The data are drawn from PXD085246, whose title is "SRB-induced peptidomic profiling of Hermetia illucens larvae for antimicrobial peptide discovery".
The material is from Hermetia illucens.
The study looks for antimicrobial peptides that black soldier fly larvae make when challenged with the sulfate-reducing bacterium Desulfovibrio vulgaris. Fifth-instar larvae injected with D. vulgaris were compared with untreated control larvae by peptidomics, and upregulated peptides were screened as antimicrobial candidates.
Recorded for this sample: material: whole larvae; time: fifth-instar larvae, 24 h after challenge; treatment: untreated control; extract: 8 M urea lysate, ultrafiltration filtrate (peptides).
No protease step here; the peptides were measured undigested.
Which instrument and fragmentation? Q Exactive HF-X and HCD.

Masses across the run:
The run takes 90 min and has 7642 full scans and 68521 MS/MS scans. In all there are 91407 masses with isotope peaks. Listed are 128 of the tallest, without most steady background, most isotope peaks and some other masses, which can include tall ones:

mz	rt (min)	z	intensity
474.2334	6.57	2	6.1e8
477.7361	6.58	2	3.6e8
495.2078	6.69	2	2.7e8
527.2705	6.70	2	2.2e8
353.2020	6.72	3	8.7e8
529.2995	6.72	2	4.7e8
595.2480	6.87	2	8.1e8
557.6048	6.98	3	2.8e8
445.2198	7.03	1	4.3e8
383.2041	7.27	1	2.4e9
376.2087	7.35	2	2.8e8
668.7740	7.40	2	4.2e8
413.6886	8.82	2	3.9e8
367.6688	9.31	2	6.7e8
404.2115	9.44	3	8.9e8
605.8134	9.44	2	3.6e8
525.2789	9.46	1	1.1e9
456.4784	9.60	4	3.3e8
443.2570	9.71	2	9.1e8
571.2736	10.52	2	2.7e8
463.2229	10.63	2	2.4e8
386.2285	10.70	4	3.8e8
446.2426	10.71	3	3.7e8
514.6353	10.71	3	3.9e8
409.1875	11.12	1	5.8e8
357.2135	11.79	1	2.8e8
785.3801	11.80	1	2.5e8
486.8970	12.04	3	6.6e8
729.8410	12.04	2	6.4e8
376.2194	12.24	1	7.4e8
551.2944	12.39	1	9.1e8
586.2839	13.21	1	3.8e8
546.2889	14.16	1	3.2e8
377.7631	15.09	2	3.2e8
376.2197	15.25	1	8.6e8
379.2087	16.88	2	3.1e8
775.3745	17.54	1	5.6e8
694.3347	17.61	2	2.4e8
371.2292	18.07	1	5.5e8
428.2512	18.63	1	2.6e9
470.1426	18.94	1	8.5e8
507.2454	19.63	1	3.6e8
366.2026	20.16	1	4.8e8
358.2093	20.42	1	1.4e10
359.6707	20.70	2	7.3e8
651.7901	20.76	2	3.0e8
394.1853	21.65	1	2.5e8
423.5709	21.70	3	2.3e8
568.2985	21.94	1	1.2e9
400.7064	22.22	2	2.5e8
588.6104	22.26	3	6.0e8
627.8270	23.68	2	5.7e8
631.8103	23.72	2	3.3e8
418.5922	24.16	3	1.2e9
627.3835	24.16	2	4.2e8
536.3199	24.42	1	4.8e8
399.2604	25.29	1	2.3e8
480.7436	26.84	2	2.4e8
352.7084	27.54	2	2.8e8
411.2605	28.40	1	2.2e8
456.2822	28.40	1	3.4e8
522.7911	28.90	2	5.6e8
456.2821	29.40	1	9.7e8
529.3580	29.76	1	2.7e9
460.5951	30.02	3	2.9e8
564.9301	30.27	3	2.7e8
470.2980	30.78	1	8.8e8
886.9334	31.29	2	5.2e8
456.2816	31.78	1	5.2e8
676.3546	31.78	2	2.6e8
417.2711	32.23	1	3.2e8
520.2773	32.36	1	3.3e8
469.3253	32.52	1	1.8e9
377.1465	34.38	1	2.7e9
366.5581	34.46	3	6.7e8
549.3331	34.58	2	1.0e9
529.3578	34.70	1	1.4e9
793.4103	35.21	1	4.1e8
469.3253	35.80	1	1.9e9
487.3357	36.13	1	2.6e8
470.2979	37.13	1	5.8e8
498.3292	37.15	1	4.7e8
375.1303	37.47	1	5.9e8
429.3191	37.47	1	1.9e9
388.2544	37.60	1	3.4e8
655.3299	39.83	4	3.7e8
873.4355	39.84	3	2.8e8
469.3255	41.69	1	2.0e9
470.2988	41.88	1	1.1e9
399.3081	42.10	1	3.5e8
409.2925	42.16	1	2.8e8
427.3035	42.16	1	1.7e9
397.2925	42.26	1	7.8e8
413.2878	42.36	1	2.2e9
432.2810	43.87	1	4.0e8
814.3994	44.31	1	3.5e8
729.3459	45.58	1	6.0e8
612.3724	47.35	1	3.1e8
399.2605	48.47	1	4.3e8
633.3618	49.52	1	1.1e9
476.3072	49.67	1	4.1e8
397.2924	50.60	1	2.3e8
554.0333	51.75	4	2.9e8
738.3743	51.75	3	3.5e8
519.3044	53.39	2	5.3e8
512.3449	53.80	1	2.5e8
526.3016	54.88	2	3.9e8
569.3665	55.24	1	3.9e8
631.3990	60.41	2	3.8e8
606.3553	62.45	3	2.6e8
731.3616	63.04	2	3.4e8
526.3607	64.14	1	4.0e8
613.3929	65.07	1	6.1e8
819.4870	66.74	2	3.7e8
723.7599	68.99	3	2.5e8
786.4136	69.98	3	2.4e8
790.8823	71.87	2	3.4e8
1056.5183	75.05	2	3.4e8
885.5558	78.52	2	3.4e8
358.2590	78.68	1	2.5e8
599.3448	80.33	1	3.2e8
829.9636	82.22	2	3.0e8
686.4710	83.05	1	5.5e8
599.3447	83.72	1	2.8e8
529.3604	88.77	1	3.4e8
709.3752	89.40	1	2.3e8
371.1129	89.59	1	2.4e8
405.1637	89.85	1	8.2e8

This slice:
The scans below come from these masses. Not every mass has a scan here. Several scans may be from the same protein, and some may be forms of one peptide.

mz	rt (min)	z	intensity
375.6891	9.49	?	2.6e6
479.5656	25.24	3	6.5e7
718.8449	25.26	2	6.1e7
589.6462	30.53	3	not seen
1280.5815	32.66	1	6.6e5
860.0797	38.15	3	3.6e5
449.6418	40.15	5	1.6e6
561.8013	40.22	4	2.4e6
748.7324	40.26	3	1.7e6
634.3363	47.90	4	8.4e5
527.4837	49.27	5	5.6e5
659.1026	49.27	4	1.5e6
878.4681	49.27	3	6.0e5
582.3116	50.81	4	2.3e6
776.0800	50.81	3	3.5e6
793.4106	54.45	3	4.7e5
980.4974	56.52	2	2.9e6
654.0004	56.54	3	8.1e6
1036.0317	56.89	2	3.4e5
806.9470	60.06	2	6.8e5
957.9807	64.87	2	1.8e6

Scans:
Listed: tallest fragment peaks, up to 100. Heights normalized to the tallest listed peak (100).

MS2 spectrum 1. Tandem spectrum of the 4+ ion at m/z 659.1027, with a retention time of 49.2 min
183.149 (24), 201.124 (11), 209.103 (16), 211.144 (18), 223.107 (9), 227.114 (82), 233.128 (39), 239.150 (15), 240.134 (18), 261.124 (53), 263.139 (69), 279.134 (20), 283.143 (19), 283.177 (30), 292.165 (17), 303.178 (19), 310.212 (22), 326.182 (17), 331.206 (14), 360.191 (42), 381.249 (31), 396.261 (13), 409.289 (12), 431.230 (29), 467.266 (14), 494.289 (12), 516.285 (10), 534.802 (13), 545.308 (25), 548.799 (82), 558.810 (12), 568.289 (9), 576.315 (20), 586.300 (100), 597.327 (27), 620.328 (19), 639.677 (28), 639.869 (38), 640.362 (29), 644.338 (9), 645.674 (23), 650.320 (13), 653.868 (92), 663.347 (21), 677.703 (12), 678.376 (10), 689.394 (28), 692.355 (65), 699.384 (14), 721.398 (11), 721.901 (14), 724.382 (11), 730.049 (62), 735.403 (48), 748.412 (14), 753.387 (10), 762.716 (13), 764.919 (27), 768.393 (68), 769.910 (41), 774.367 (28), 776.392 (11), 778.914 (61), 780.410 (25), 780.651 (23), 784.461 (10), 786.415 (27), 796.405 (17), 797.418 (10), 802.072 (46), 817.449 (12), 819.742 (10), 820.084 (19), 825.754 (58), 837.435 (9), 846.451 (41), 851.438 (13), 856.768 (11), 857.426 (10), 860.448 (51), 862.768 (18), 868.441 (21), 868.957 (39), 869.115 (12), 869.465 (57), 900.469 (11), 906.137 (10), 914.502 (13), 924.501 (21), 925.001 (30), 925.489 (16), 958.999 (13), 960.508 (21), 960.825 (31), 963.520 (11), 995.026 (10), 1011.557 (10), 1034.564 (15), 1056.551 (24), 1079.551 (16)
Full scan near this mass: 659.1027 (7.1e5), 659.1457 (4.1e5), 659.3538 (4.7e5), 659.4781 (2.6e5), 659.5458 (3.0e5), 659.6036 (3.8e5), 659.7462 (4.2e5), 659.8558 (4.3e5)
Best match: VRRVYTASYPIYSYKSIPYVAH
Conf.: 99%
Other candidates: -
Source protein: Uncharacterized protein (HERILL_LOCUS12711, A0A7R8YYK9)
Interpreted peaks:
227.114 → y2
326.182 → y3
586.300 → y5
699.384 → y6
786.415 → y7
914.502 → y8
467.266 → b8²⁺
548.799 → b9²⁺
597.327 → b10²⁺
653.868 → b11²⁺
735.403 → b12²⁺
778.914 → b13²⁺
860.448 → b14²⁺
924.501 → b15²⁺
645.674 → b16³⁺
209.103 → y2-H2O
239.150 → b2-NH3
769.910 → b13-H2O²⁺
851.438 → b14-H2O²⁺
958.999 → b16-H2O²⁺
360.191 → PYV internal
431.230 → PYVA internal
925.001 → b15²⁺ iso1

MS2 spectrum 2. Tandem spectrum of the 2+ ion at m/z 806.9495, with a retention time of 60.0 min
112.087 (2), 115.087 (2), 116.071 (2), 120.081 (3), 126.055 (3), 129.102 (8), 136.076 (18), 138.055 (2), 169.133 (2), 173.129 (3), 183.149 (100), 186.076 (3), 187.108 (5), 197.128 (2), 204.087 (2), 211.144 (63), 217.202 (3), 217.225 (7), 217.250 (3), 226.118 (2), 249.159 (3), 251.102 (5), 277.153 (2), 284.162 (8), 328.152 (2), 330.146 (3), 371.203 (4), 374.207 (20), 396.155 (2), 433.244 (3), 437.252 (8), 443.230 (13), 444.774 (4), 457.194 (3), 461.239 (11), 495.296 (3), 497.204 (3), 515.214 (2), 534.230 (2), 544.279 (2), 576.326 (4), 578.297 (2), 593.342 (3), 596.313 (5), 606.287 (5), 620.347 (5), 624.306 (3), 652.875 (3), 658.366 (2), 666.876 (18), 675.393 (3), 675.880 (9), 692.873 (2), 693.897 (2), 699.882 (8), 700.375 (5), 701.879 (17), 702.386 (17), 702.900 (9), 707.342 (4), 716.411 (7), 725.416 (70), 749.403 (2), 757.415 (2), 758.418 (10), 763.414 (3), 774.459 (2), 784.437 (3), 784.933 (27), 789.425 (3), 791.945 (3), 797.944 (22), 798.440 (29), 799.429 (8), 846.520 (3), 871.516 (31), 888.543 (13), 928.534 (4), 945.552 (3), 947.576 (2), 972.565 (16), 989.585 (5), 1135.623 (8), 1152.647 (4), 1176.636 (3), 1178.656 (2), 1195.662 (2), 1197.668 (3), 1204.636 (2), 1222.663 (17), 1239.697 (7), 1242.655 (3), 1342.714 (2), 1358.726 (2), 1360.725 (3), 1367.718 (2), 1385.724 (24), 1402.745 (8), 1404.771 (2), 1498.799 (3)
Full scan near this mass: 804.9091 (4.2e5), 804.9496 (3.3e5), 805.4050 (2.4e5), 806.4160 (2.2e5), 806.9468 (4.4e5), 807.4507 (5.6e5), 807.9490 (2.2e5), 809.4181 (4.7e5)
Best match: PIYSYTPVVRRVY
Conf.: 99%
Other candidates: -
Source protein: Uncharacterized protein (HERILL_LOCUS12711, A0A7R8YYK9)
Interpreted peaks:
437.252 → y3
593.342 → y4
888.543 → y7
444.774 → y7²⁺
989.585 → y8
495.296 → y8²⁺
1152.647 → y9
1239.697 → y10
620.347 → y10²⁺
1402.745 → y11
701.879 → y11²⁺
758.418 → y12²⁺
211.144 → b2
374.207 → b3
461.239 → b4
624.306 → b5
1176.636 → b10
666.876 → b11²⁺
716.411 → b12²⁺
576.326 → y4-NH3
675.393 → y5-NH3
774.459 → y6-NH3
871.516 → y7-NH3
972.565 → y8-NH3
1135.623 → y9-NH3
1222.663 → y10-NH3
1385.724 → y11-NH3
692.873 → y11-H2O²⁺
1498.799 → y12-NH3
749.403 → y12-H2O²⁺
443.230 → b4-H2O
606.287 → b5-H2O
707.342 → b6-H2O
658.366 → b11-NH3²⁺
183.149 → a2
433.244 → a4
797.944 → prec-H2O²⁺
798.440 → prec-NH3²⁺
169.133 → PV-CO internal
197.128 → PV internal
249.159 → IY-CO internal
251.102 → YS internal
277.153 → IY internal
515.214 → YSYT internal
112.087 → Imm-R-NH3
136.076 → Imm-Y
702.386 → y11²⁺ iso1

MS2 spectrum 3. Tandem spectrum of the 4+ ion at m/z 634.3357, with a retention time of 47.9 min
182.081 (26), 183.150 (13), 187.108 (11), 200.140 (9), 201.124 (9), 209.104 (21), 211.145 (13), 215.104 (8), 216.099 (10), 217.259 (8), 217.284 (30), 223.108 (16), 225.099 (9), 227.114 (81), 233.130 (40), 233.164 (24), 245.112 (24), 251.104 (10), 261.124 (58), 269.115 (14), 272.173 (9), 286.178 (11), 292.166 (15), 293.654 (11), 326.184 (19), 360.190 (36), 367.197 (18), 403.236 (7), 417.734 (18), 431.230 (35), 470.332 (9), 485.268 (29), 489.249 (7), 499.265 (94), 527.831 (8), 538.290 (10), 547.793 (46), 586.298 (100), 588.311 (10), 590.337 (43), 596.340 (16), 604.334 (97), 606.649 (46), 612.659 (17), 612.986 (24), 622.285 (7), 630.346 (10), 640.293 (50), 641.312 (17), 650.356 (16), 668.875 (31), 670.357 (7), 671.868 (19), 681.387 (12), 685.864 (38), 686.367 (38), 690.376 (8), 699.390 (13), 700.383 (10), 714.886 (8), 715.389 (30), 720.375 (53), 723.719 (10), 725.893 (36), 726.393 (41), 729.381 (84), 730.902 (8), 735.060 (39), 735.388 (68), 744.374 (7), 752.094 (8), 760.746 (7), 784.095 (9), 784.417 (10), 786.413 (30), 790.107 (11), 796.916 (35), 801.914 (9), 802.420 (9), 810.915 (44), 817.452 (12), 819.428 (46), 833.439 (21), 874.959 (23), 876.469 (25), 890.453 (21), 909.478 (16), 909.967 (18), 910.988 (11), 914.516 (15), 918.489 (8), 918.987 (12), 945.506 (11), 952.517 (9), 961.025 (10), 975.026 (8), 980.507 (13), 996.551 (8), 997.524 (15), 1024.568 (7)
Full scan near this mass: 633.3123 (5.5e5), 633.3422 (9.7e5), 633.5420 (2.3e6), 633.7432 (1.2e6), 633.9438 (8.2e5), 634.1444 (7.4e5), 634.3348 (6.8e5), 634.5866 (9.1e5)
Compared with scan 1, this peptide measures about 99.07 Da lighter. Shared peaks include that scan's y2, y3, y5, y6, y7 and y8. Moved by the same mass, divided by the ion's charge: that scan's b8²⁺ to 417.734 (b7²⁺ here), b9²⁺ to 499.265 (b8²⁺ here), b10²⁺ to 547.793 (b9²⁺ here), b11²⁺ to 604.334 (b10²⁺ here), b12²⁺ to 685.864 (b11²⁺ here).
Best match: RRVYTASYPIYSYKSIPYVAH
Conf.: 99%
Other candidates: -
Source protein: Uncharacterized protein (HERILL_LOCUS12711, A0A7R8YYK9)
Interpreted peaks:
227.114 → y2
326.184 → y3
489.249 → y4
586.298 → y5
293.654 → y5²⁺
699.390 → y6
786.413 → y7
914.516 → y8
980.507 → y17²⁺
417.734 → b7²⁺
997.524 → b8
499.265 → b8²⁺
547.793 → b9²⁺
604.334 → b10²⁺
685.864 → b11²⁺
729.381 → b12²⁺
810.915 → b13²⁺
874.959 → b14²⁺
918.489 → b15²⁺
612.659 → b15³⁺
975.026 → b16²⁺
650.356 → b16³⁺
209.104 → y2-H2O
720.375 → b12-H2O²⁺
801.914 → b13-H2O²⁺
909.478 → b15-H2O²⁺
909.967 → b15-NH3²⁺
360.190 → PYV internal
431.230 → PYVA internal
686.367 → b11²⁺ iso1
802.420 → b13-H2O²⁺ iso1
918.987 → b15²⁺ iso1

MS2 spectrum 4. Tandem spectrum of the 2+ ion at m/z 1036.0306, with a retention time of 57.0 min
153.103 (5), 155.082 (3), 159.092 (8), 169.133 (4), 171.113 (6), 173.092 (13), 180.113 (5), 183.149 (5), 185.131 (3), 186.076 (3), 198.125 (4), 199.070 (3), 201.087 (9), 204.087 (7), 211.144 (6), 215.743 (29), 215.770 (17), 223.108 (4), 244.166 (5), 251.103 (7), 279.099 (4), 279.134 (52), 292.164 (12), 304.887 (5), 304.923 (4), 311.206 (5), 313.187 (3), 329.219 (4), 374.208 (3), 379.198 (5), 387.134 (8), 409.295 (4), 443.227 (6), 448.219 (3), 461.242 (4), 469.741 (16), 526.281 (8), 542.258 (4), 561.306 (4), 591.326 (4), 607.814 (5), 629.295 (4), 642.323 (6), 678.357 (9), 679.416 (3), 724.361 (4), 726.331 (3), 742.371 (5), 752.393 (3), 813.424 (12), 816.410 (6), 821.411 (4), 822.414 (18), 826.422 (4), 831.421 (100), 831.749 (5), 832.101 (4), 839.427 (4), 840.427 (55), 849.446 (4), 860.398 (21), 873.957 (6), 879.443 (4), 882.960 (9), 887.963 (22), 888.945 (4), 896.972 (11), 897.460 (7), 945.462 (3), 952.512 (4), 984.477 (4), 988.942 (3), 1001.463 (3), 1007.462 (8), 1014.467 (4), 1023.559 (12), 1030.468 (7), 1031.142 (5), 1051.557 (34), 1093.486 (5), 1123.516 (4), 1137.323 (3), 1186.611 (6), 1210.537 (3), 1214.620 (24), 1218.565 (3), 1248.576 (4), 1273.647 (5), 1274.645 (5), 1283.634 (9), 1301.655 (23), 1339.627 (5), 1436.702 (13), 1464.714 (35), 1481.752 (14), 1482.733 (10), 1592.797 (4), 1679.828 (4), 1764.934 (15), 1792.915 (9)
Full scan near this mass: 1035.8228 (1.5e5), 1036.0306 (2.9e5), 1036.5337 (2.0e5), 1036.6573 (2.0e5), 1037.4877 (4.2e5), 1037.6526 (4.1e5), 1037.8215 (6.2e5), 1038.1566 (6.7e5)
Best match: RVYTASYPIYSYKSIPY
Conf.: 99%
Other candidates: -
Source protein: Uncharacterized protein (HERILL_LOCUS12711, A0A7R8YYK9)
Interpreted peaks:
279.134 → y2
591.326 → b5
678.357 → b6
469.741 → b8²⁺
1051.557 → b9
526.281 → b9²⁺
1214.620 → b10
607.814 → b10²⁺
1301.655 → b11
1464.714 → b12
1592.797 → b13
1679.828 → b14
840.427 → b14²⁺
1792.915 → b15
896.972 → b15²⁺
374.208 → y3-H2O
461.242 → y4-H2O
752.393 → y6-H2O
839.427 → y7-H2O
1283.634 → b11-H2O
642.323 → b11-H2O²⁺
831.421 → b14-H2O²⁺
887.963 → b15-H2O²⁺
1023.559 → a9
1764.934 → a15
155.082 → TA-H2O internal
173.092 → TA internal
183.149 → PI-CO internal
211.144 → PI internal
223.108 → SY-CO internal
251.103 → SY internal
292.164 → YK internal
311.206 → KSI-H2O internal
329.219 → KSI internal
379.198 → SYK internal
542.258 → YSYK internal

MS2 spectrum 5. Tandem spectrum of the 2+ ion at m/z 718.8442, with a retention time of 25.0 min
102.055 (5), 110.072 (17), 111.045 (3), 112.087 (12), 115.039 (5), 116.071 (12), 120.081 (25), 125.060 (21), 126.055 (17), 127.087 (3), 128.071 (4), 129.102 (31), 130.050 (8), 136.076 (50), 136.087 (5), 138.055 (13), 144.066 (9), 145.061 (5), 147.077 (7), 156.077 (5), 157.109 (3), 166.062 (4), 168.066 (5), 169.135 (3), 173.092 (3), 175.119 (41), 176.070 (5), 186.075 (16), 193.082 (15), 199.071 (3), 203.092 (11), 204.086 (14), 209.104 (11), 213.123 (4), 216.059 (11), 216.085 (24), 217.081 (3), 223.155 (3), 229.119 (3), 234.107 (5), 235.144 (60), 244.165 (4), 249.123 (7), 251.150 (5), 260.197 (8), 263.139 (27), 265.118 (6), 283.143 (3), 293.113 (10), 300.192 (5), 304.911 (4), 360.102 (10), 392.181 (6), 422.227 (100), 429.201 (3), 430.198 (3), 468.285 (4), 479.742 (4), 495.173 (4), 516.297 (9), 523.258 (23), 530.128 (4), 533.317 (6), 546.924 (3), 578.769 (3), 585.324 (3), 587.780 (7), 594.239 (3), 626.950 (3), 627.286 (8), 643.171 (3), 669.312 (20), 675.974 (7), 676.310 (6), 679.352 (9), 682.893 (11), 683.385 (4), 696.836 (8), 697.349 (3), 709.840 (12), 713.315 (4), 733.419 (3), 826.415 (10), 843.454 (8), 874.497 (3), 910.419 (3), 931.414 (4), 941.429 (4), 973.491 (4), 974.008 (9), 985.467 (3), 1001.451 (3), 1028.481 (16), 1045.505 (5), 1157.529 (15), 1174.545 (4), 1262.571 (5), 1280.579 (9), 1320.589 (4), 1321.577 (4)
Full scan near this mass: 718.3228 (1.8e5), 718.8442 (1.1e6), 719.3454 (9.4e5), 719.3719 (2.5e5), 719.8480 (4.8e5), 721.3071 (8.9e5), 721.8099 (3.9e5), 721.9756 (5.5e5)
Best match: VYESDFYTTRR
Conf.: 99%
Other candidates: -
Source protein: Uncharacterized protein (HERILL_LOCUS12711, A0A7R8YYK9)
Interpreted peaks:
175.119 → y1
533.317 → y4
843.454 → y6
422.227 → y6²⁺
479.742 → y7²⁺
1045.505 → y8
523.258 → y8²⁺
1174.545 → y9
587.780 → y9²⁺
669.312 → y10²⁺
263.139 → b2
392.181 → b3
594.239 → b5
1262.571 → b10
157.109 → y1-H2O
679.352 → y5-NH3
826.415 → y6-NH3
1028.481 → y8-NH3
1157.529 → y9-NH3
578.769 → y9-H2O²⁺
1320.589 → y10-NH3
235.144 → a2
709.840 → prec-H2O²⁺
199.071 → ES-H2O internal
217.081 → ES internal
265.118 → YT internal
293.113 → YE internal
495.173 → YESD internal
102.055 → Imm-E
112.087 → Imm-R-NH3
120.081 → Imm-F
136.076 → Imm-Y

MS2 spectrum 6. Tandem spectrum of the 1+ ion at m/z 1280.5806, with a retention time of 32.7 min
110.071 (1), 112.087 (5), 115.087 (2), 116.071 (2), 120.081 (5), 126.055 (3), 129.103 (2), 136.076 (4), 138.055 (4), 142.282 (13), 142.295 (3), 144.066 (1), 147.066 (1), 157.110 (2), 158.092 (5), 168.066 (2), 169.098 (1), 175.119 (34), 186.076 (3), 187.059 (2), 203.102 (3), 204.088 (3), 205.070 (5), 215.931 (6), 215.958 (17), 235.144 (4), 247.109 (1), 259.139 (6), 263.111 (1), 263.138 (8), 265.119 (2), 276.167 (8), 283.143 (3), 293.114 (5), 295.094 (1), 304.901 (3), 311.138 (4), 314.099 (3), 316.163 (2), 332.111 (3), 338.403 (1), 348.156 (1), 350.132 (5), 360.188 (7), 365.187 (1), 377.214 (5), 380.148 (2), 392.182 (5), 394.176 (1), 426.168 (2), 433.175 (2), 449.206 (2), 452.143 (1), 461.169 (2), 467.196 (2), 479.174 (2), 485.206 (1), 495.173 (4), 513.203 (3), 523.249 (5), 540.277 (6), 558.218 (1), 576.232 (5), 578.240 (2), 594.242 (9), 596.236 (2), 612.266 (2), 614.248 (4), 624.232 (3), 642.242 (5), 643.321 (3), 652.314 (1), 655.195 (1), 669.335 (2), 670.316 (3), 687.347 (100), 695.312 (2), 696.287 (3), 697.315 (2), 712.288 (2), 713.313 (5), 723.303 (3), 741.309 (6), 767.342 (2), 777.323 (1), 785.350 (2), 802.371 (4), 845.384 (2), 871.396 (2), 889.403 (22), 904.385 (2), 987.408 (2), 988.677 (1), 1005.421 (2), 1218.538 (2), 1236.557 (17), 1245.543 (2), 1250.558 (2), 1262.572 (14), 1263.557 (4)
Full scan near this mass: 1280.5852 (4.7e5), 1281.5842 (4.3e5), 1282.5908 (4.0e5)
Compared with scan 5, this peptide measures about 156.10 Da lighter. Recurring here: scan 5's b2, b3, b5 and y1. Shifted by that mass: scan 5's y4 to 377.214 (y3 here), y6 to 687.347 (y5 here), y8 to 889.403 (y7 here).
Best match: VYESDFYTTR
Conf.: 99%
Other candidates: -
Source protein: Uncharacterized protein (HERILL_LOCUS12711, A0A7R8YYK9)
Interpreted peaks:
175.119 → y1
276.167 → y2
377.214 → y3
540.277 → y4
687.347 → y5
802.371 → y6
889.403 → y7
263.138 → b2
392.182 → b3
594.242 → b5
741.309 → b6
1005.421 → b8
157.110 → y1-H2O
669.335 → y5-H2O
670.316 → y5-NH3
785.350 → y6-NH3
871.396 → y7-H2O
576.232 → b5-H2O
723.303 → b6-H2O
987.408 → b8-H2O
235.144 → a2
713.313 → a6
1262.572 → prec-H2O
1263.557 → prec-NH3
203.102 → TT internal
247.109 → YT-H2O internal
265.119 → YT internal
283.143 → FY-CO internal
293.114 → YE internal
311.138 → FY internal
314.099 → ESD-H2O internal
332.111 → ESD internal
350.132 → SDF internal
380.148 → YES internal
426.168 → DFY internal
479.174 → ESDF internal
495.173 → YESD internal
112.087 → Imm-R-NH3
120.081 → Imm-F
136.076 → Imm-Y

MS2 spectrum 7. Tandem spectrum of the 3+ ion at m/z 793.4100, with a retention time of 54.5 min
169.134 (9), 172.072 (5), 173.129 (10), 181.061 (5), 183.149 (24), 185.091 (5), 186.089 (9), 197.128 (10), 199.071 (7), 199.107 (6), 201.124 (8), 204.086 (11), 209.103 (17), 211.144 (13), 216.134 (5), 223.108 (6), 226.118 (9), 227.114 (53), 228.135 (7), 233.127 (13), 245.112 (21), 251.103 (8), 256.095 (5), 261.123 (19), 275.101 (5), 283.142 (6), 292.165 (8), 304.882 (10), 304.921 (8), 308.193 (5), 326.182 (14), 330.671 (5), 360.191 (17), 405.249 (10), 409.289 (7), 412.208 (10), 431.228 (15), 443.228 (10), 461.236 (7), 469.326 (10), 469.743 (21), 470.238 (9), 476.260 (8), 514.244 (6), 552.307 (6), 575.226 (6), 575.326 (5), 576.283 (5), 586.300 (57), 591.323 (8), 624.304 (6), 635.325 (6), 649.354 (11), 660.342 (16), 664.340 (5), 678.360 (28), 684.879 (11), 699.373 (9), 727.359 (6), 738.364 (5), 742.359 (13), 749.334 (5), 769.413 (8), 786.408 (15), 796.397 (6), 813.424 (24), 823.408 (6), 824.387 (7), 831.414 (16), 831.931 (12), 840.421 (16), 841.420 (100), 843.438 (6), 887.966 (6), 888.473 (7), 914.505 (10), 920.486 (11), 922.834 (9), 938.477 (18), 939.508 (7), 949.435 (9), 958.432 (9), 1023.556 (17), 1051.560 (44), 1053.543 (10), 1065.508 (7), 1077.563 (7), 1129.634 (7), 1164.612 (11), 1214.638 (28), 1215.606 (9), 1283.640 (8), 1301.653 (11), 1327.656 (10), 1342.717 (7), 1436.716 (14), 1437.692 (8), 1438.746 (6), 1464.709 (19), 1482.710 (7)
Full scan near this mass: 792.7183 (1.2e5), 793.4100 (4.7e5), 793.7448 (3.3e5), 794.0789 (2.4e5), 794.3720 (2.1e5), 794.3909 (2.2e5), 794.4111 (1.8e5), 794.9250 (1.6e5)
Relative to scan 3, the neutral mass is about 156.11 Da lighter. The peaks in common include that scan's y2, y3, y5, y6, y7 and y8. Shifted by that mass, divided by the ion's charge: that scan's b8 to 841.420 (b7 here), b9²⁺ to 469.743 (b8²⁺ here), b15²⁺ to 840.421 (b14²⁺ here).
Best match: RVYTASYPIYSYKSIPYVAH
Conf.: 99%
Other candidates: -
Source protein: Uncharacterized protein (HERILL_LOCUS12711, A0A7R8YYK9)
Interpreted peaks:
227.114 → y2
326.182 → y3
586.300 → y5
699.373 → y6
786.408 → y7
914.505 → y8
1077.563 → y9
1164.612 → y10
1327.656 → y11
664.340 → y11²⁺
769.413 → y13²⁺
591.323 → b5
678.360 → b6
841.420 → b7
938.477 → b8
469.743 → b8²⁺
1051.560 → b9
1214.638 → b10
1301.653 → b11
1464.709 → b12
840.421 → b14²⁺
209.103 → y2-H2O
660.342 → b6-H2O
330.671 → b6-H2O²⁺
823.408 → b7-H2O
824.387 → b7-NH3
412.208 → b7-H2O²⁺
1283.640 → b11-H2O
831.414 → b14-H2O²⁺
887.966 → b15-H2O²⁺
813.424 → a7
1023.556 → a9
1436.716 → a12
173.129 → SI-CO internal
183.149 → PI-CO internal
201.124 → SI internal
211.144 → PI internal
216.134 → KS internal
223.108 → SY-CO internal
233.127 → YP-CO internal
251.103 → SY internal
261.123 → YP internal
292.165 → YK internal
360.191 → PYV internal
431.228 → PYVA internal
461.236 → SYPI internal
624.304 → PIYSY internal
888.473 → b15-H2O²⁺ iso1

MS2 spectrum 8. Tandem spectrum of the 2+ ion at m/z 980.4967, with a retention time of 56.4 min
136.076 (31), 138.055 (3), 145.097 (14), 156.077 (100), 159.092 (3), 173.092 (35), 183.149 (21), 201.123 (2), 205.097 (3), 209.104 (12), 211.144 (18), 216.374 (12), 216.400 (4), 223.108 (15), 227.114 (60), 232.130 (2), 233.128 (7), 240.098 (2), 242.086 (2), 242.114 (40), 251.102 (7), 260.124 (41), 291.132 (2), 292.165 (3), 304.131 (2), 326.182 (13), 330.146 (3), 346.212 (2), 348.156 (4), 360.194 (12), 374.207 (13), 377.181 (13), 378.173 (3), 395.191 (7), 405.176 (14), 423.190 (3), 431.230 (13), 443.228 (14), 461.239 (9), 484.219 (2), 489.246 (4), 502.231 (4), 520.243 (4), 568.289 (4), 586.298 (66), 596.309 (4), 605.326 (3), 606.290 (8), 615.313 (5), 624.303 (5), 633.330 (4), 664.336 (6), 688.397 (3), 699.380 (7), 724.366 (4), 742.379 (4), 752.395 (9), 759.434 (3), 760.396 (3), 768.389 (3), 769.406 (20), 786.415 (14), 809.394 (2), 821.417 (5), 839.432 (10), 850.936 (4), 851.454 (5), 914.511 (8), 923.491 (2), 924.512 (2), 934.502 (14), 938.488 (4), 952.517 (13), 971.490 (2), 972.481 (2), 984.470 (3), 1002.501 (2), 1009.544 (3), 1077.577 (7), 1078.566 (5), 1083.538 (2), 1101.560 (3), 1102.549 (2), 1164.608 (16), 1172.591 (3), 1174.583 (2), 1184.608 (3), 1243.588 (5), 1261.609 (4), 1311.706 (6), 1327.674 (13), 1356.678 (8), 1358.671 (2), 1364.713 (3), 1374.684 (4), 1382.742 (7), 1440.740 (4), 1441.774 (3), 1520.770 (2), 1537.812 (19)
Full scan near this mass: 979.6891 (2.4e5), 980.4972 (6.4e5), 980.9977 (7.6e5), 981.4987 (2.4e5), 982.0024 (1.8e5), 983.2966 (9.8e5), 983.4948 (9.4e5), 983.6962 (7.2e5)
Compared with scan 7, the neutral mass is about 418.23 Da lighter. Shared peaks include scan 7's y6, y7, y8, y9, y10, y11, y11²⁺ and y13²⁺. Shifted by that mass: that scan's b5 to 173.092 (b2 here), b6 to 260.124 (b3 here), b7 to 423.190 (b4 here), b8 to 520.243 (b5 here), b9 to 633.330 (b6 here).
Best match: TASYPIYSYKSIPYVAH
Conf.: 99%
Other candidates: -
Source protein: Uncharacterized protein (HERILL_LOCUS12711, A0A7R8YYK9)
Interpreted peaks:
156.077 → y1
227.114 → y2
326.182 → y3
489.246 → y4
586.298 → y5
699.380 → y6
786.415 → y7
914.511 → y8
1077.577 → y9
1164.608 → y10
1327.674 → y11
664.336 → y11²⁺
1440.740 → y12
1537.812 → y13
769.406 → y13²⁺
850.936 → y14²⁺
173.092 → b2
260.124 → b3
423.190 → b4
520.243 → b5
633.330 → b6
1174.583 → b10
1261.609 → b11
1374.684 → b12
209.104 → y2-H2O
1520.770 → y13-NH3
760.396 → y13-H2O²⁺
242.114 → b3-H2O
405.176 → b4-H2O
502.231 → b5-H2O
615.313 → b6-H2O
1243.588 → b11-H2O
1356.678 → b12-H2O
809.394 → b14-NH3²⁺
145.097 → a2
232.130 → a3
395.191 → a4
605.326 → a6
971.490 → prec-H2O²⁺
183.149 → PI-CO internal
201.123 → SI internal
211.144 → PI internal
223.108 → SY-CO internal
251.102 → SY internal
292.165 → YK internal
330.146 → SYP-H2O internal
348.156 → SYP internal
360.194 → PYV internal
374.207 → YPI internal
431.230 → PYVA internal
461.239 → SYPI internal
624.303 → PIYSY internal
752.395 → PIYSYK internal
136.076 → Imm-Y

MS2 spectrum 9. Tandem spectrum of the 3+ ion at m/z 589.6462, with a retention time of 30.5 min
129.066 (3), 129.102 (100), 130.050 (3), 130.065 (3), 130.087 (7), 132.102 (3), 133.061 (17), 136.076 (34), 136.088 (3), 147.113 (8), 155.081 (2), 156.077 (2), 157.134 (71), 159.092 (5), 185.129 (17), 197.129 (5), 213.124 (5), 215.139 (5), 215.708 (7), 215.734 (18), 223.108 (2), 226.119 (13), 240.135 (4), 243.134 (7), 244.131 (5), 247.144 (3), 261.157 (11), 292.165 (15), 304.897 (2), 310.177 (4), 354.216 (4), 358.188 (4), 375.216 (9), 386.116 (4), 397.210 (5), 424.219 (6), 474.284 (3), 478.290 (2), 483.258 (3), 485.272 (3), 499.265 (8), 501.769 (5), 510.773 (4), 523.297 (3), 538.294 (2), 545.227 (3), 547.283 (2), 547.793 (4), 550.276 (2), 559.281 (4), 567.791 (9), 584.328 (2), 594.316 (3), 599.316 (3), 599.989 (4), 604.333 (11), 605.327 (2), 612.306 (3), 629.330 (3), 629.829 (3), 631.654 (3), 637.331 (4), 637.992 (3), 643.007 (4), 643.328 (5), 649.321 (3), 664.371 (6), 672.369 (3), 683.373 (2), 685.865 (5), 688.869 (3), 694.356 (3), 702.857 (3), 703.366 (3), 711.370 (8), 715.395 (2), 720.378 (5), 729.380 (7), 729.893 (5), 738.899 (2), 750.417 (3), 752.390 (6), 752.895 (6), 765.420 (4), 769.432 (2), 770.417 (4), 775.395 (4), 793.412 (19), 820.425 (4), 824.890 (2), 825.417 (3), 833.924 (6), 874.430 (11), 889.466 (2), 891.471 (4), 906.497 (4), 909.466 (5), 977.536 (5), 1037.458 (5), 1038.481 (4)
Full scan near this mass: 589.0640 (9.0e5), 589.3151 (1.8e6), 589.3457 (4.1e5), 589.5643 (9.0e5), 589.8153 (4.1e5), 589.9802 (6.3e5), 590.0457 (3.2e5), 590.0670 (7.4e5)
Against scan 3, this peptide measures about 767.40 Da lighter. Shared peaks include that scan's b8²⁺, b9²⁺, b10²⁺, b11²⁺ and b12²⁺.
Best match: RRVYTASYPIYSYK
Conf.: 90%
Other candidates: -
Source protein: Uncharacterized protein (HERILL_LOCUS12711, A0A7R8YYK9)
Interpreted peaks:
147.113 → y1
310.177 → y2
397.210 → y3
770.417 → y6
499.265 → b8²⁺
547.793 → b9²⁺
604.333 → b10²⁺
685.865 → b11²⁺
729.380 → b12²⁺
129.102 → y1-H2O
130.087 → y1-NH3
292.165 → y2-H2O
752.390 → y6-H2O
720.378 → b12-H2O²⁺
136.076 → Imm-Y

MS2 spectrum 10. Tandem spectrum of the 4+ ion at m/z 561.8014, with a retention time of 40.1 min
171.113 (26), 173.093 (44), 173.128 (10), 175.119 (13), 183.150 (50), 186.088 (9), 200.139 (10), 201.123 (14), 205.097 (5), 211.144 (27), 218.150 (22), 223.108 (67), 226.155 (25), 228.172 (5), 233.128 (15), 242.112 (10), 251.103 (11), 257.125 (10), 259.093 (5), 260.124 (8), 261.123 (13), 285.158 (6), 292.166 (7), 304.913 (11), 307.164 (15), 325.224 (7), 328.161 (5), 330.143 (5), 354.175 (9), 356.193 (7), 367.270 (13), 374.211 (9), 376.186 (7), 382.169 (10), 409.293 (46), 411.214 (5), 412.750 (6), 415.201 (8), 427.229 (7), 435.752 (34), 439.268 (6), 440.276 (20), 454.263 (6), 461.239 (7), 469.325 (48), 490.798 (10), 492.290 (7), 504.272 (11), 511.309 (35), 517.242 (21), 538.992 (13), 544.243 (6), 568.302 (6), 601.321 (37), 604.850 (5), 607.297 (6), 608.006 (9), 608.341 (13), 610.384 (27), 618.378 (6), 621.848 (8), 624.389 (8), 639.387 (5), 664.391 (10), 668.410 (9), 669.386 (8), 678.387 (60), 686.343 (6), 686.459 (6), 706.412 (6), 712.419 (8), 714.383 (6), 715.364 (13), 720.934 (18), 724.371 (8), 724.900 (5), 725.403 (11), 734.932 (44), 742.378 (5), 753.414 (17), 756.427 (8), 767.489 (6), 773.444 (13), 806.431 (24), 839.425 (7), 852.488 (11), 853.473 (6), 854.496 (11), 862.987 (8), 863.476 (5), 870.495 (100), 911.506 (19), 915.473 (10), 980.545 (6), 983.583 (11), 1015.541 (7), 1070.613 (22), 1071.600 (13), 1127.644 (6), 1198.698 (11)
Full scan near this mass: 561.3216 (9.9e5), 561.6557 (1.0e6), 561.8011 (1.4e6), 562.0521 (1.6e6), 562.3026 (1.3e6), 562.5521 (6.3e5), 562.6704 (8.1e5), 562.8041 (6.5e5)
Compared with scan 8, this peptide measures about 284.20 Da heavier. The peaks in common include that scan's b2 and b3. Moved by the same mass: that scan's y1 to 440.276 (y3 here), y2 to 511.309 (y4 here), y3 to 610.384 (y5 here), y4 to 773.444 (y6 here), y5 to 870.495 (y7 here).
Best match: TASYPIYSYKSIPYVAHKR
Conf.: 99%
Other candidates: -
Source protein: Uncharacterized protein (HERILL_LOCUS12711, A0A7R8YYK9)
Interpreted peaks:
175.119 → y1
440.276 → y3
511.309 → y4
610.384 → y5
773.444 → y6
870.495 → y7
435.752 → y7²⁺
983.583 → y8
492.290 → y8²⁺
1070.613 → y9
1198.698 → y10
724.900 → y12²⁺
806.431 → y13²⁺
862.987 → y14²⁺
911.506 → y15²⁺
608.006 → y15³⁺
173.093 → b2
260.124 → b3
756.427 → y6-NH3
853.473 → y7-NH3
427.229 → y7-NH3²⁺
242.112 → b3-H2O
374.211 → YPI internal
461.239 → SYPI internal
608.341 → y15³⁺ iso1

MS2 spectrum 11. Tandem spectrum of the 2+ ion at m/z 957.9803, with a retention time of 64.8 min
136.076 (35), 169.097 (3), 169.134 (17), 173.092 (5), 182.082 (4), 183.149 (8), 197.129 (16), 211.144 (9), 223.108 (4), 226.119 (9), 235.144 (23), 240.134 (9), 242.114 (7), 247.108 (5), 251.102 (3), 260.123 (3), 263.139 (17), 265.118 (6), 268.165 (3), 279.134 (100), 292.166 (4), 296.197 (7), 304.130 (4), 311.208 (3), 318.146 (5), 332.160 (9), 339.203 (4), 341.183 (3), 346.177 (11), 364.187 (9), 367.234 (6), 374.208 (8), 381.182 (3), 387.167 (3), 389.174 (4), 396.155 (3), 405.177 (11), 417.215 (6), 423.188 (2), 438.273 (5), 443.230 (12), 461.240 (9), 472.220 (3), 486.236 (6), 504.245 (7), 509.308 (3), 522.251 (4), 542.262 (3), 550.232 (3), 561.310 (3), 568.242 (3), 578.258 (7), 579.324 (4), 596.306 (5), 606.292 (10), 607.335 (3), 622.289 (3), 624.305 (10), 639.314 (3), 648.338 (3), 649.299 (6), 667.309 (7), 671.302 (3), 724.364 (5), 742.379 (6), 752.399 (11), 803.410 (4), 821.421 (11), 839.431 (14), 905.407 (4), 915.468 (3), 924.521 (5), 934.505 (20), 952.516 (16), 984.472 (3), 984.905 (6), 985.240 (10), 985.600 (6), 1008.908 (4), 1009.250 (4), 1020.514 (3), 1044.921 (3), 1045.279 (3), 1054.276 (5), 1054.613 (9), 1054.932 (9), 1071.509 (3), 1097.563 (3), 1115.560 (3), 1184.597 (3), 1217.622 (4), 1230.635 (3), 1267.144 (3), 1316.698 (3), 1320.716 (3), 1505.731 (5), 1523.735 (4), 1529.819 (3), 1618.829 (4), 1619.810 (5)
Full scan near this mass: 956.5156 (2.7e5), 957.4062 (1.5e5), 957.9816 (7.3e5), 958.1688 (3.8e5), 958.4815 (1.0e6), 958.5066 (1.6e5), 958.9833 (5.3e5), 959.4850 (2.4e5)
Against scan 4, this peptide measures about 156.10 Da lighter. Shared peaks include that scan's y2. Moved by the same mass: that scan's b6 to 522.251 (b5 here), b14 to 1523.735 (b13 here).
Best match: VYTASYPIYSYKSIPY
Conf.: 99%
Other candidates: -
Source protein: Uncharacterized protein (HERILL_LOCUS12711, A0A7R8YYK9)
Interpreted peaks:
182.082 → y1
279.134 → y2
607.335 → y5
1020.514 → y8
1230.635 → y10
263.139 → b2
364.187 → b3
522.251 → b5
1523.735 → b13
374.208 → y3-H2O
461.240 → y4-H2O
752.399 → y6-H2O
839.431 → y7-H2O
1115.560 → y9-H2O
346.177 → b3-H2O
417.215 → b4-H2O
504.245 → b5-H2O
667.309 → b6-H2O
1505.731 → b13-H2O
1618.829 → b14-H2O
1619.810 → b14-NH3
235.144 → a2
242.114 → TAS-H2O internal
260.123 → TAS internal
423.188 → YTAS internal
542.262 → YSYK internal
624.305 → PIYSY internal
136.076 → Imm-Y

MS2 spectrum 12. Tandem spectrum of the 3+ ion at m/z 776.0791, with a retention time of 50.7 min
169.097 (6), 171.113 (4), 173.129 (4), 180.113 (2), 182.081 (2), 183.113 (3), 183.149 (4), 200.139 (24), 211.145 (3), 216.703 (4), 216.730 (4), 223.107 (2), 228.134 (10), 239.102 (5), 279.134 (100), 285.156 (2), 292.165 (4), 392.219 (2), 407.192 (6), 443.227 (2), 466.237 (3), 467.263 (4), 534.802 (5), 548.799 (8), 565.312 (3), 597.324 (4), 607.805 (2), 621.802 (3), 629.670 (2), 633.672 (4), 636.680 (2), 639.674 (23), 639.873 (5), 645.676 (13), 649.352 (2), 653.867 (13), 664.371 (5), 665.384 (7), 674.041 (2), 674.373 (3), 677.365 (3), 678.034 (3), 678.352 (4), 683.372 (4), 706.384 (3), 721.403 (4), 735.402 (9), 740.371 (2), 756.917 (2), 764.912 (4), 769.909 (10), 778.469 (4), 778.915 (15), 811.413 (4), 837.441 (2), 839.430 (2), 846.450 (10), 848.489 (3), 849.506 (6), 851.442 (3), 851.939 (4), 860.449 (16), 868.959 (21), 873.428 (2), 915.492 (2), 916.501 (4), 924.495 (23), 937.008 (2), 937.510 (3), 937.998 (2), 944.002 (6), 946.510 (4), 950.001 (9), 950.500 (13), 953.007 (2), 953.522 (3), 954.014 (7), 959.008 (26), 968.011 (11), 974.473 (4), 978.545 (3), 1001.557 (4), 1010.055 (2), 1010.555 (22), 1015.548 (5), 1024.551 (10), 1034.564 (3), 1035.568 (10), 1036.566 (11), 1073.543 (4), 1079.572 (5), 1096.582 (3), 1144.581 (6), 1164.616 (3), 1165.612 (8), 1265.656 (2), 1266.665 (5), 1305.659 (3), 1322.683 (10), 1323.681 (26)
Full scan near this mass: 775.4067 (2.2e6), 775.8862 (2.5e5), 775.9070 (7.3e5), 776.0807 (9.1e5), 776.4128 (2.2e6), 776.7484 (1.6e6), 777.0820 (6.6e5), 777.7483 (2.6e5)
Against scan 4, this peptide measures about 255.17 Da heavier. Shared peaks include scan 4's y2. Moved by the same mass, divided by the ion's charge: that scan's b8²⁺ to 597.324 (b10²⁺ here), b9²⁺ to 653.867 (b11²⁺ here), b10²⁺ to 735.402 (b12²⁺ here), b14²⁺ to 968.011 (b16²⁺ here), b15²⁺ to 1024.551 (b17²⁺ here).
Best match: VRRVYTASYPIYSYKSIPY
Conf.: 99%
Other candidates: -
Source protein: Uncharacterized protein (HERILL_LOCUS12711, A0A7R8YYK9)
Interpreted peaks:
182.081 → y1
279.134 → y2
392.219 → y3
467.263 → b8²⁺
1096.582 → b9
548.799 → b9²⁺
597.324 → b10²⁺
653.867 → b11²⁺
735.402 → b12²⁺
778.915 → b13²⁺
860.449 → b14²⁺
924.495 → b15²⁺
968.011 → b16²⁺
1024.551 → b17²⁺
839.430 → y7-H2O
916.501 → b8-NH3
1079.572 → b9-NH3
769.909 → b13-H2O²⁺
851.442 → b14-H2O²⁺
851.939 → b14-NH3²⁺
915.492 → b15-H2O²⁺
959.008 → b16-H2O²⁺
1015.548 → b17-H2O²⁺
Likely interfering peptide: NIGTEGEAIVVRGAY/2 at m/z 774.91, with b2 228.134, b3 285.156, y4 466.237, y5 565.312, y10 1034.564

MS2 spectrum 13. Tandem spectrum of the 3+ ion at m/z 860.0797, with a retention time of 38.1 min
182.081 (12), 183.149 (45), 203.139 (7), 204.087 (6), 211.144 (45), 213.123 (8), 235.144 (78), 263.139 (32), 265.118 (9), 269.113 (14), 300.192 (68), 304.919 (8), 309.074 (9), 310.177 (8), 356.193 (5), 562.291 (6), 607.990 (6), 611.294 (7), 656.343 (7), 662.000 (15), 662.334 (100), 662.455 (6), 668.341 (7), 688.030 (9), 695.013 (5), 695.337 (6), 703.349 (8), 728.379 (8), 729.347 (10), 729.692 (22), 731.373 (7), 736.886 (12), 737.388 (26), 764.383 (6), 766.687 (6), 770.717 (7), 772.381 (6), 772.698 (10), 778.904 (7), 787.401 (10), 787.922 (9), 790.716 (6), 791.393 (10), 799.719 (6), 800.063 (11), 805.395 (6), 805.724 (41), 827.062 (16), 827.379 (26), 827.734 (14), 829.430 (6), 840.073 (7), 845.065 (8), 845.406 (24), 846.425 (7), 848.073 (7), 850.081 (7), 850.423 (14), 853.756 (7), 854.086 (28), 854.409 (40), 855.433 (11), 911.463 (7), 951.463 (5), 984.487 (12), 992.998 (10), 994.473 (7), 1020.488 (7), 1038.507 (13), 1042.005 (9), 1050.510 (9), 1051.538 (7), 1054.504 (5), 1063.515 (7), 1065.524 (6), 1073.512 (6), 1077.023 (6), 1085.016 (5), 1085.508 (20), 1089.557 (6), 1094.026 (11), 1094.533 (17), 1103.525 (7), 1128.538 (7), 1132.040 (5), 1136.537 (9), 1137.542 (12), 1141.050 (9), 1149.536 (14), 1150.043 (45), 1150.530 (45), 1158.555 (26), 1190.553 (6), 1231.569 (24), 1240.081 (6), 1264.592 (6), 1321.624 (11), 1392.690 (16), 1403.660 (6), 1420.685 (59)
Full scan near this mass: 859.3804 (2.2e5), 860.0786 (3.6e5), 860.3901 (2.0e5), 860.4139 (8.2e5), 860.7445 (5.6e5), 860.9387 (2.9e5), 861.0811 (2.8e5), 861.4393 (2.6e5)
Compared with scan 5, the neutral mass is about 1141.54 Da heavier. Shared peaks include scan 5's b2. Moved by the same mass, divided by the ion's charge: scan 5's y6²⁺ to 992.998 (y16²⁺ here), y7²⁺ to 1050.510 (y17²⁺ here), y8²⁺ to 1094.026 (y18²⁺ here), y9²⁺ to 1158.555 (y19²⁺ here), y10²⁺ to 1240.081 (y20²⁺ here).
Best match: VYESDFYTTRRSYTRPTVSSY
Conf.: 99%
Other candidates: -
Source protein: Uncharacterized protein (HERILL_LOCUS12711, A0A7R8YYK9)
Interpreted peaks:
182.081 → y1
269.113 → y2
736.886 → y12²⁺
787.401 → y13²⁺
992.998 → y16²⁺
1050.510 → y17²⁺
1094.026 → y18²⁺
729.692 → y18³⁺
1158.555 → y19²⁺
772.698 → y19³⁺
1240.081 → y20²⁺
827.062 → y20³⁺
263.139 → b2
984.487 → y16-NH3²⁺
1042.005 → y17-NH3²⁺
1085.016 → y18-H2O²⁺
1085.508 → y18-NH3²⁺
1149.536 → y19-H2O²⁺
1150.043 → y19-NH3²⁺
1231.569 → y20-NH3²⁺
1103.525 → b18-NH3²⁺
1190.553 → b20-NH3²⁺
235.144 → a2
854.409 → prec-NH3³⁺
1094.533 → y18²⁺ iso1

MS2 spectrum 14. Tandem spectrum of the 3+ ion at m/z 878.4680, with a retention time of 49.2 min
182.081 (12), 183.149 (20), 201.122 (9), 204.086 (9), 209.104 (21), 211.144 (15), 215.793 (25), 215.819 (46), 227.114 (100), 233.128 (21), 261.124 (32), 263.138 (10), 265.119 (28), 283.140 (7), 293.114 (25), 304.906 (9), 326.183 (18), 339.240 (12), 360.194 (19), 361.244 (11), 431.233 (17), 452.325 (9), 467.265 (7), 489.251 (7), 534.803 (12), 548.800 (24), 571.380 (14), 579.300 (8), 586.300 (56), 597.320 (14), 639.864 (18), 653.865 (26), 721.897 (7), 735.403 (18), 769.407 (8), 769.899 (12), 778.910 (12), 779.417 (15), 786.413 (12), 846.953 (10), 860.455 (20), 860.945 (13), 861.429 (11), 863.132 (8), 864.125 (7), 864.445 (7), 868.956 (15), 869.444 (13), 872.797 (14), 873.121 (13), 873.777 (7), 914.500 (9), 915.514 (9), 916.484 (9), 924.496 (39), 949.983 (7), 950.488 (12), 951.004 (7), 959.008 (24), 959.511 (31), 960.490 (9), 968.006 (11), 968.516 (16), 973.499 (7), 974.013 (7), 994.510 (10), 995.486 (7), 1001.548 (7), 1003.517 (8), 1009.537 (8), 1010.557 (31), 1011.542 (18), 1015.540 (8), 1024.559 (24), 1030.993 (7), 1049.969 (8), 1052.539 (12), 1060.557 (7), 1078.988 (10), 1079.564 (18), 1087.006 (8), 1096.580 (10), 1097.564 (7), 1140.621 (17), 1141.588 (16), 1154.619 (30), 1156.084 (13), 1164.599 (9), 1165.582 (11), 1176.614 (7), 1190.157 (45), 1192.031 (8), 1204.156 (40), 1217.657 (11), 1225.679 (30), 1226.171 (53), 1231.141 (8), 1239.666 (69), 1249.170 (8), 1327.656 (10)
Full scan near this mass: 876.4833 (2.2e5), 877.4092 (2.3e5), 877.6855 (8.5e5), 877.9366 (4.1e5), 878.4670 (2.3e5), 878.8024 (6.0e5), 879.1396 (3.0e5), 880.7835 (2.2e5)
The same neutral mass as scan 1, in a different charge state and at about the same time. The peaks in common include scan 1's b13²⁺, b14²⁺, b15²⁺, y2, y3, y5, y7 and y8.
Best match: VRRVYTASYPIYSYKSIPYVAH
Conf.: 99%
Other candidates: -
Source protein: Uncharacterized protein (HERILL_LOCUS12711, A0A7R8YYK9)
Interpreted peaks:
227.114 → y2
326.183 → y3
489.251 → y4
586.300 → y5
786.413 → y7
914.500 → y8
1164.599 → y10
1327.656 → y11
769.407 → y13²⁺
467.265 → b8²⁺
1096.580 → b9
548.800 → b9²⁺
597.320 → b10²⁺
653.865 → b11²⁺
735.403 → b12²⁺
778.910 → b13²⁺
860.455 → b14²⁺
924.496 → b15²⁺
968.006 → b16²⁺
1024.559 → b17²⁺
1154.619 → b19²⁺
1204.156 → b20²⁺
1239.666 → b21²⁺
209.104 → y2-H2O
1060.557 → y9-NH3
915.514 → b8-H2O
916.484 → b8-NH3
1079.564 → b9-NH3
1176.614 → b10-NH3
769.899 → b13-H2O²⁺
959.008 → b16-H2O²⁺
959.511 → b16-NH3²⁺
1015.540 → b17-H2O²⁺
1231.141 → b21-NH3²⁺
872.797 → prec-NH3³⁺
183.149 → PI-CO internal
201.122 → SI internal
211.144 → PI internal
233.128 → YP-CO internal
261.124 → YP internal
263.138 → VY internal
265.119 → YT internal
360.194 → PYV internal
779.417 → b13²⁺ iso1
968.516 → b16²⁺ iso1

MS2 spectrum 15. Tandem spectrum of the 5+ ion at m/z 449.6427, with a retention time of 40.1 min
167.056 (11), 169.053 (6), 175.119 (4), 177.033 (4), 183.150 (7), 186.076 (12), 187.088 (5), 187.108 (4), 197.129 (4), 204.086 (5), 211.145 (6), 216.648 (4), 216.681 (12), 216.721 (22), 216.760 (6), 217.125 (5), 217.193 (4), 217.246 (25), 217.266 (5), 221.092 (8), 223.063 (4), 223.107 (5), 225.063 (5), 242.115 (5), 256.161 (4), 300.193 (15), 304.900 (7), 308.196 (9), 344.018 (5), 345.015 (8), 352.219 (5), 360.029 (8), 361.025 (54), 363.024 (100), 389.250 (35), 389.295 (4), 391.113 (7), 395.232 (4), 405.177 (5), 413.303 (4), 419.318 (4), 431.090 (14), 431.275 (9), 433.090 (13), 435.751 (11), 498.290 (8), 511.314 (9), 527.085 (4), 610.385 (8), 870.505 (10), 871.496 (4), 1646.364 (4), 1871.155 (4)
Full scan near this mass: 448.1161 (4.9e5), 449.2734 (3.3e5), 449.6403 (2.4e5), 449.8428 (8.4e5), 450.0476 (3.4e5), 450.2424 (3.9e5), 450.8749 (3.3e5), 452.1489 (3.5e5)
The same neutral mass as scan 10, at another charge and at about the same time. Shared peaks include that scan's y1, y4, y5, y7 and y7²⁺.
Best match: TASYPIYSYKSIPYVAHKR
Conf.: 60%
Other candidates: -
Source protein: Uncharacterized protein (HERILL_LOCUS12711, A0A7R8YYK9), if the peptide is right
Interpreted peaks:
175.119 → y1
511.314 → y4
256.161 → y4²⁺
610.385 → y5
870.505 → y7
435.751 → y7²⁺
242.115 → b3-H2O
405.177 → b4-H2O

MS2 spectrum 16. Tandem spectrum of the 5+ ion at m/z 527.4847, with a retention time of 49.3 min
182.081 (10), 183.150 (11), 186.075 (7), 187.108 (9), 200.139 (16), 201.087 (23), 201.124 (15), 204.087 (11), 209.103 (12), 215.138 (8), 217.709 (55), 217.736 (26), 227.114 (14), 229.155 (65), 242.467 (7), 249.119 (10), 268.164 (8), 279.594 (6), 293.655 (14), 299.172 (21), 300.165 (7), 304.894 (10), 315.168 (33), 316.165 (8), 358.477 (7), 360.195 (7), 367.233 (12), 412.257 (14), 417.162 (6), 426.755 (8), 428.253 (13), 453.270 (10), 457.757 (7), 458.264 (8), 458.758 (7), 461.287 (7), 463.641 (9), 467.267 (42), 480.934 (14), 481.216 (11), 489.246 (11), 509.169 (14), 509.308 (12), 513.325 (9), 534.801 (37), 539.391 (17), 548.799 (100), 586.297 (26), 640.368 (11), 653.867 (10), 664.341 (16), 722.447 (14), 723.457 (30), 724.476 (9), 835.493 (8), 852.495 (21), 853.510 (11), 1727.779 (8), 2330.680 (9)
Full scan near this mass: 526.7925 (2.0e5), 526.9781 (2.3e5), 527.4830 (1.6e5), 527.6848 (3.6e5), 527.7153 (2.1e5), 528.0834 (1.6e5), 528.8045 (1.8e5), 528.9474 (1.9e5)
Same neutral mass as scan 14, at another charge and at about the same time. Shared peaks include that scan's b8²⁺, b9²⁺, b11²⁺, y2, y4 and y5.
Best match: VRRVYTASYPIYSYKSIPYVAH
Conf.: 90%
Other candidates: -
Source protein: Uncharacterized protein (HERILL_LOCUS12711, A0A7R8YYK9)
Interpreted peaks:
227.114 → y2
489.246 → y4
586.297 → y5
293.655 → y5²⁺
457.757 → y8²⁺
664.341 → y11²⁺
467.267 → b8²⁺
548.799 → b9²⁺
653.867 → b11²⁺
209.103 → y2-H2O
458.264 → b8-H2O²⁺
458.758 → b8-NH3²⁺

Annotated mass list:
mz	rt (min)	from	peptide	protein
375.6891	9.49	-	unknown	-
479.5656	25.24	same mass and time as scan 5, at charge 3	VYESDFYTTRR	Uncharacterized protein (A0A7R8YYK9)
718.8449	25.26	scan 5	VYESDFYTTRR	Uncharacterized protein (A0A7R8YYK9)
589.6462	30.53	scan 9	RRVYTASYPIYSYK	Uncharacterized protein (A0A7R8YYK9)
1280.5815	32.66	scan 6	VYESDFYTTR	Uncharacterized protein (A0A7R8YYK9)
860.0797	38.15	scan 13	VYESDFYTTRRSYTRPTVSSY	Uncharacterized protein (A0A7R8YYK9)
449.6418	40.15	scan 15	TASYPIYSYKSIPYVAHKR (uncertain)	Uncharacterized protein (A0A7R8YYK9), if the peptide is right
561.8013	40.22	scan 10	TASYPIYSYKSIPYVAHKR	Uncharacterized protein (A0A7R8YYK9)
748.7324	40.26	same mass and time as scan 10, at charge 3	TASYPIYSYKSIPYVAHKR	Uncharacterized protein (A0A7R8YYK9)
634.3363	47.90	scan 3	RRVYTASYPIYSYKSIPYVAH	Uncharacterized protein (A0A7R8YYK9)
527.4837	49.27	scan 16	VRRVYTASYPIYSYKSIPYVAH	Uncharacterized protein (A0A7R8YYK9)
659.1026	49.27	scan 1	VRRVYTASYPIYSYKSIPYVAH	Uncharacterized protein (A0A7R8YYK9)
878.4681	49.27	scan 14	VRRVYTASYPIYSYKSIPYVAH	Uncharacterized protein (A0A7R8YYK9)
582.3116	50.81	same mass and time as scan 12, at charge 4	VRRVYTASYPIYSYKSIPY	Uncharacterized protein (A0A7R8YYK9)
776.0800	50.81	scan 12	VRRVYTASYPIYSYKSIPY	Uncharacterized protein (A0A7R8YYK9)
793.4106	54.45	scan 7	RVYTASYPIYSYKSIPYVAH	Uncharacterized protein (A0A7R8YYK9)
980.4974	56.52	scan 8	TASYPIYSYKSIPYVAH	Uncharacterized protein (A0A7R8YYK9)
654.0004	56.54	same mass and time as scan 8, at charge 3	TASYPIYSYKSIPYVAH	Uncharacterized protein (A0A7R8YYK9)
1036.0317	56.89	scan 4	RVYTASYPIYSYKSIPY	Uncharacterized protein (A0A7R8YYK9)
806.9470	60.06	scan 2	PIYSYTPVVRRVY	Uncharacterized protein (A0A7R8YYK9)
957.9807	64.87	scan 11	VYTASYPIYSYKSIPY	Uncharacterized protein (A0A7R8YYK9)

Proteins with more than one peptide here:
- Scans 1, 2, 3, 4, 5, 6, 7, 8, 9, 10, 11, 12, 13, 14 and 16: 13 peptides of Uncharacterized protein (HERILL_LOCUS12711, A0A7R8YYK9). These scans cover residues 2-22 and 144-175 of its 754 residues. Scan 15 may belong here too.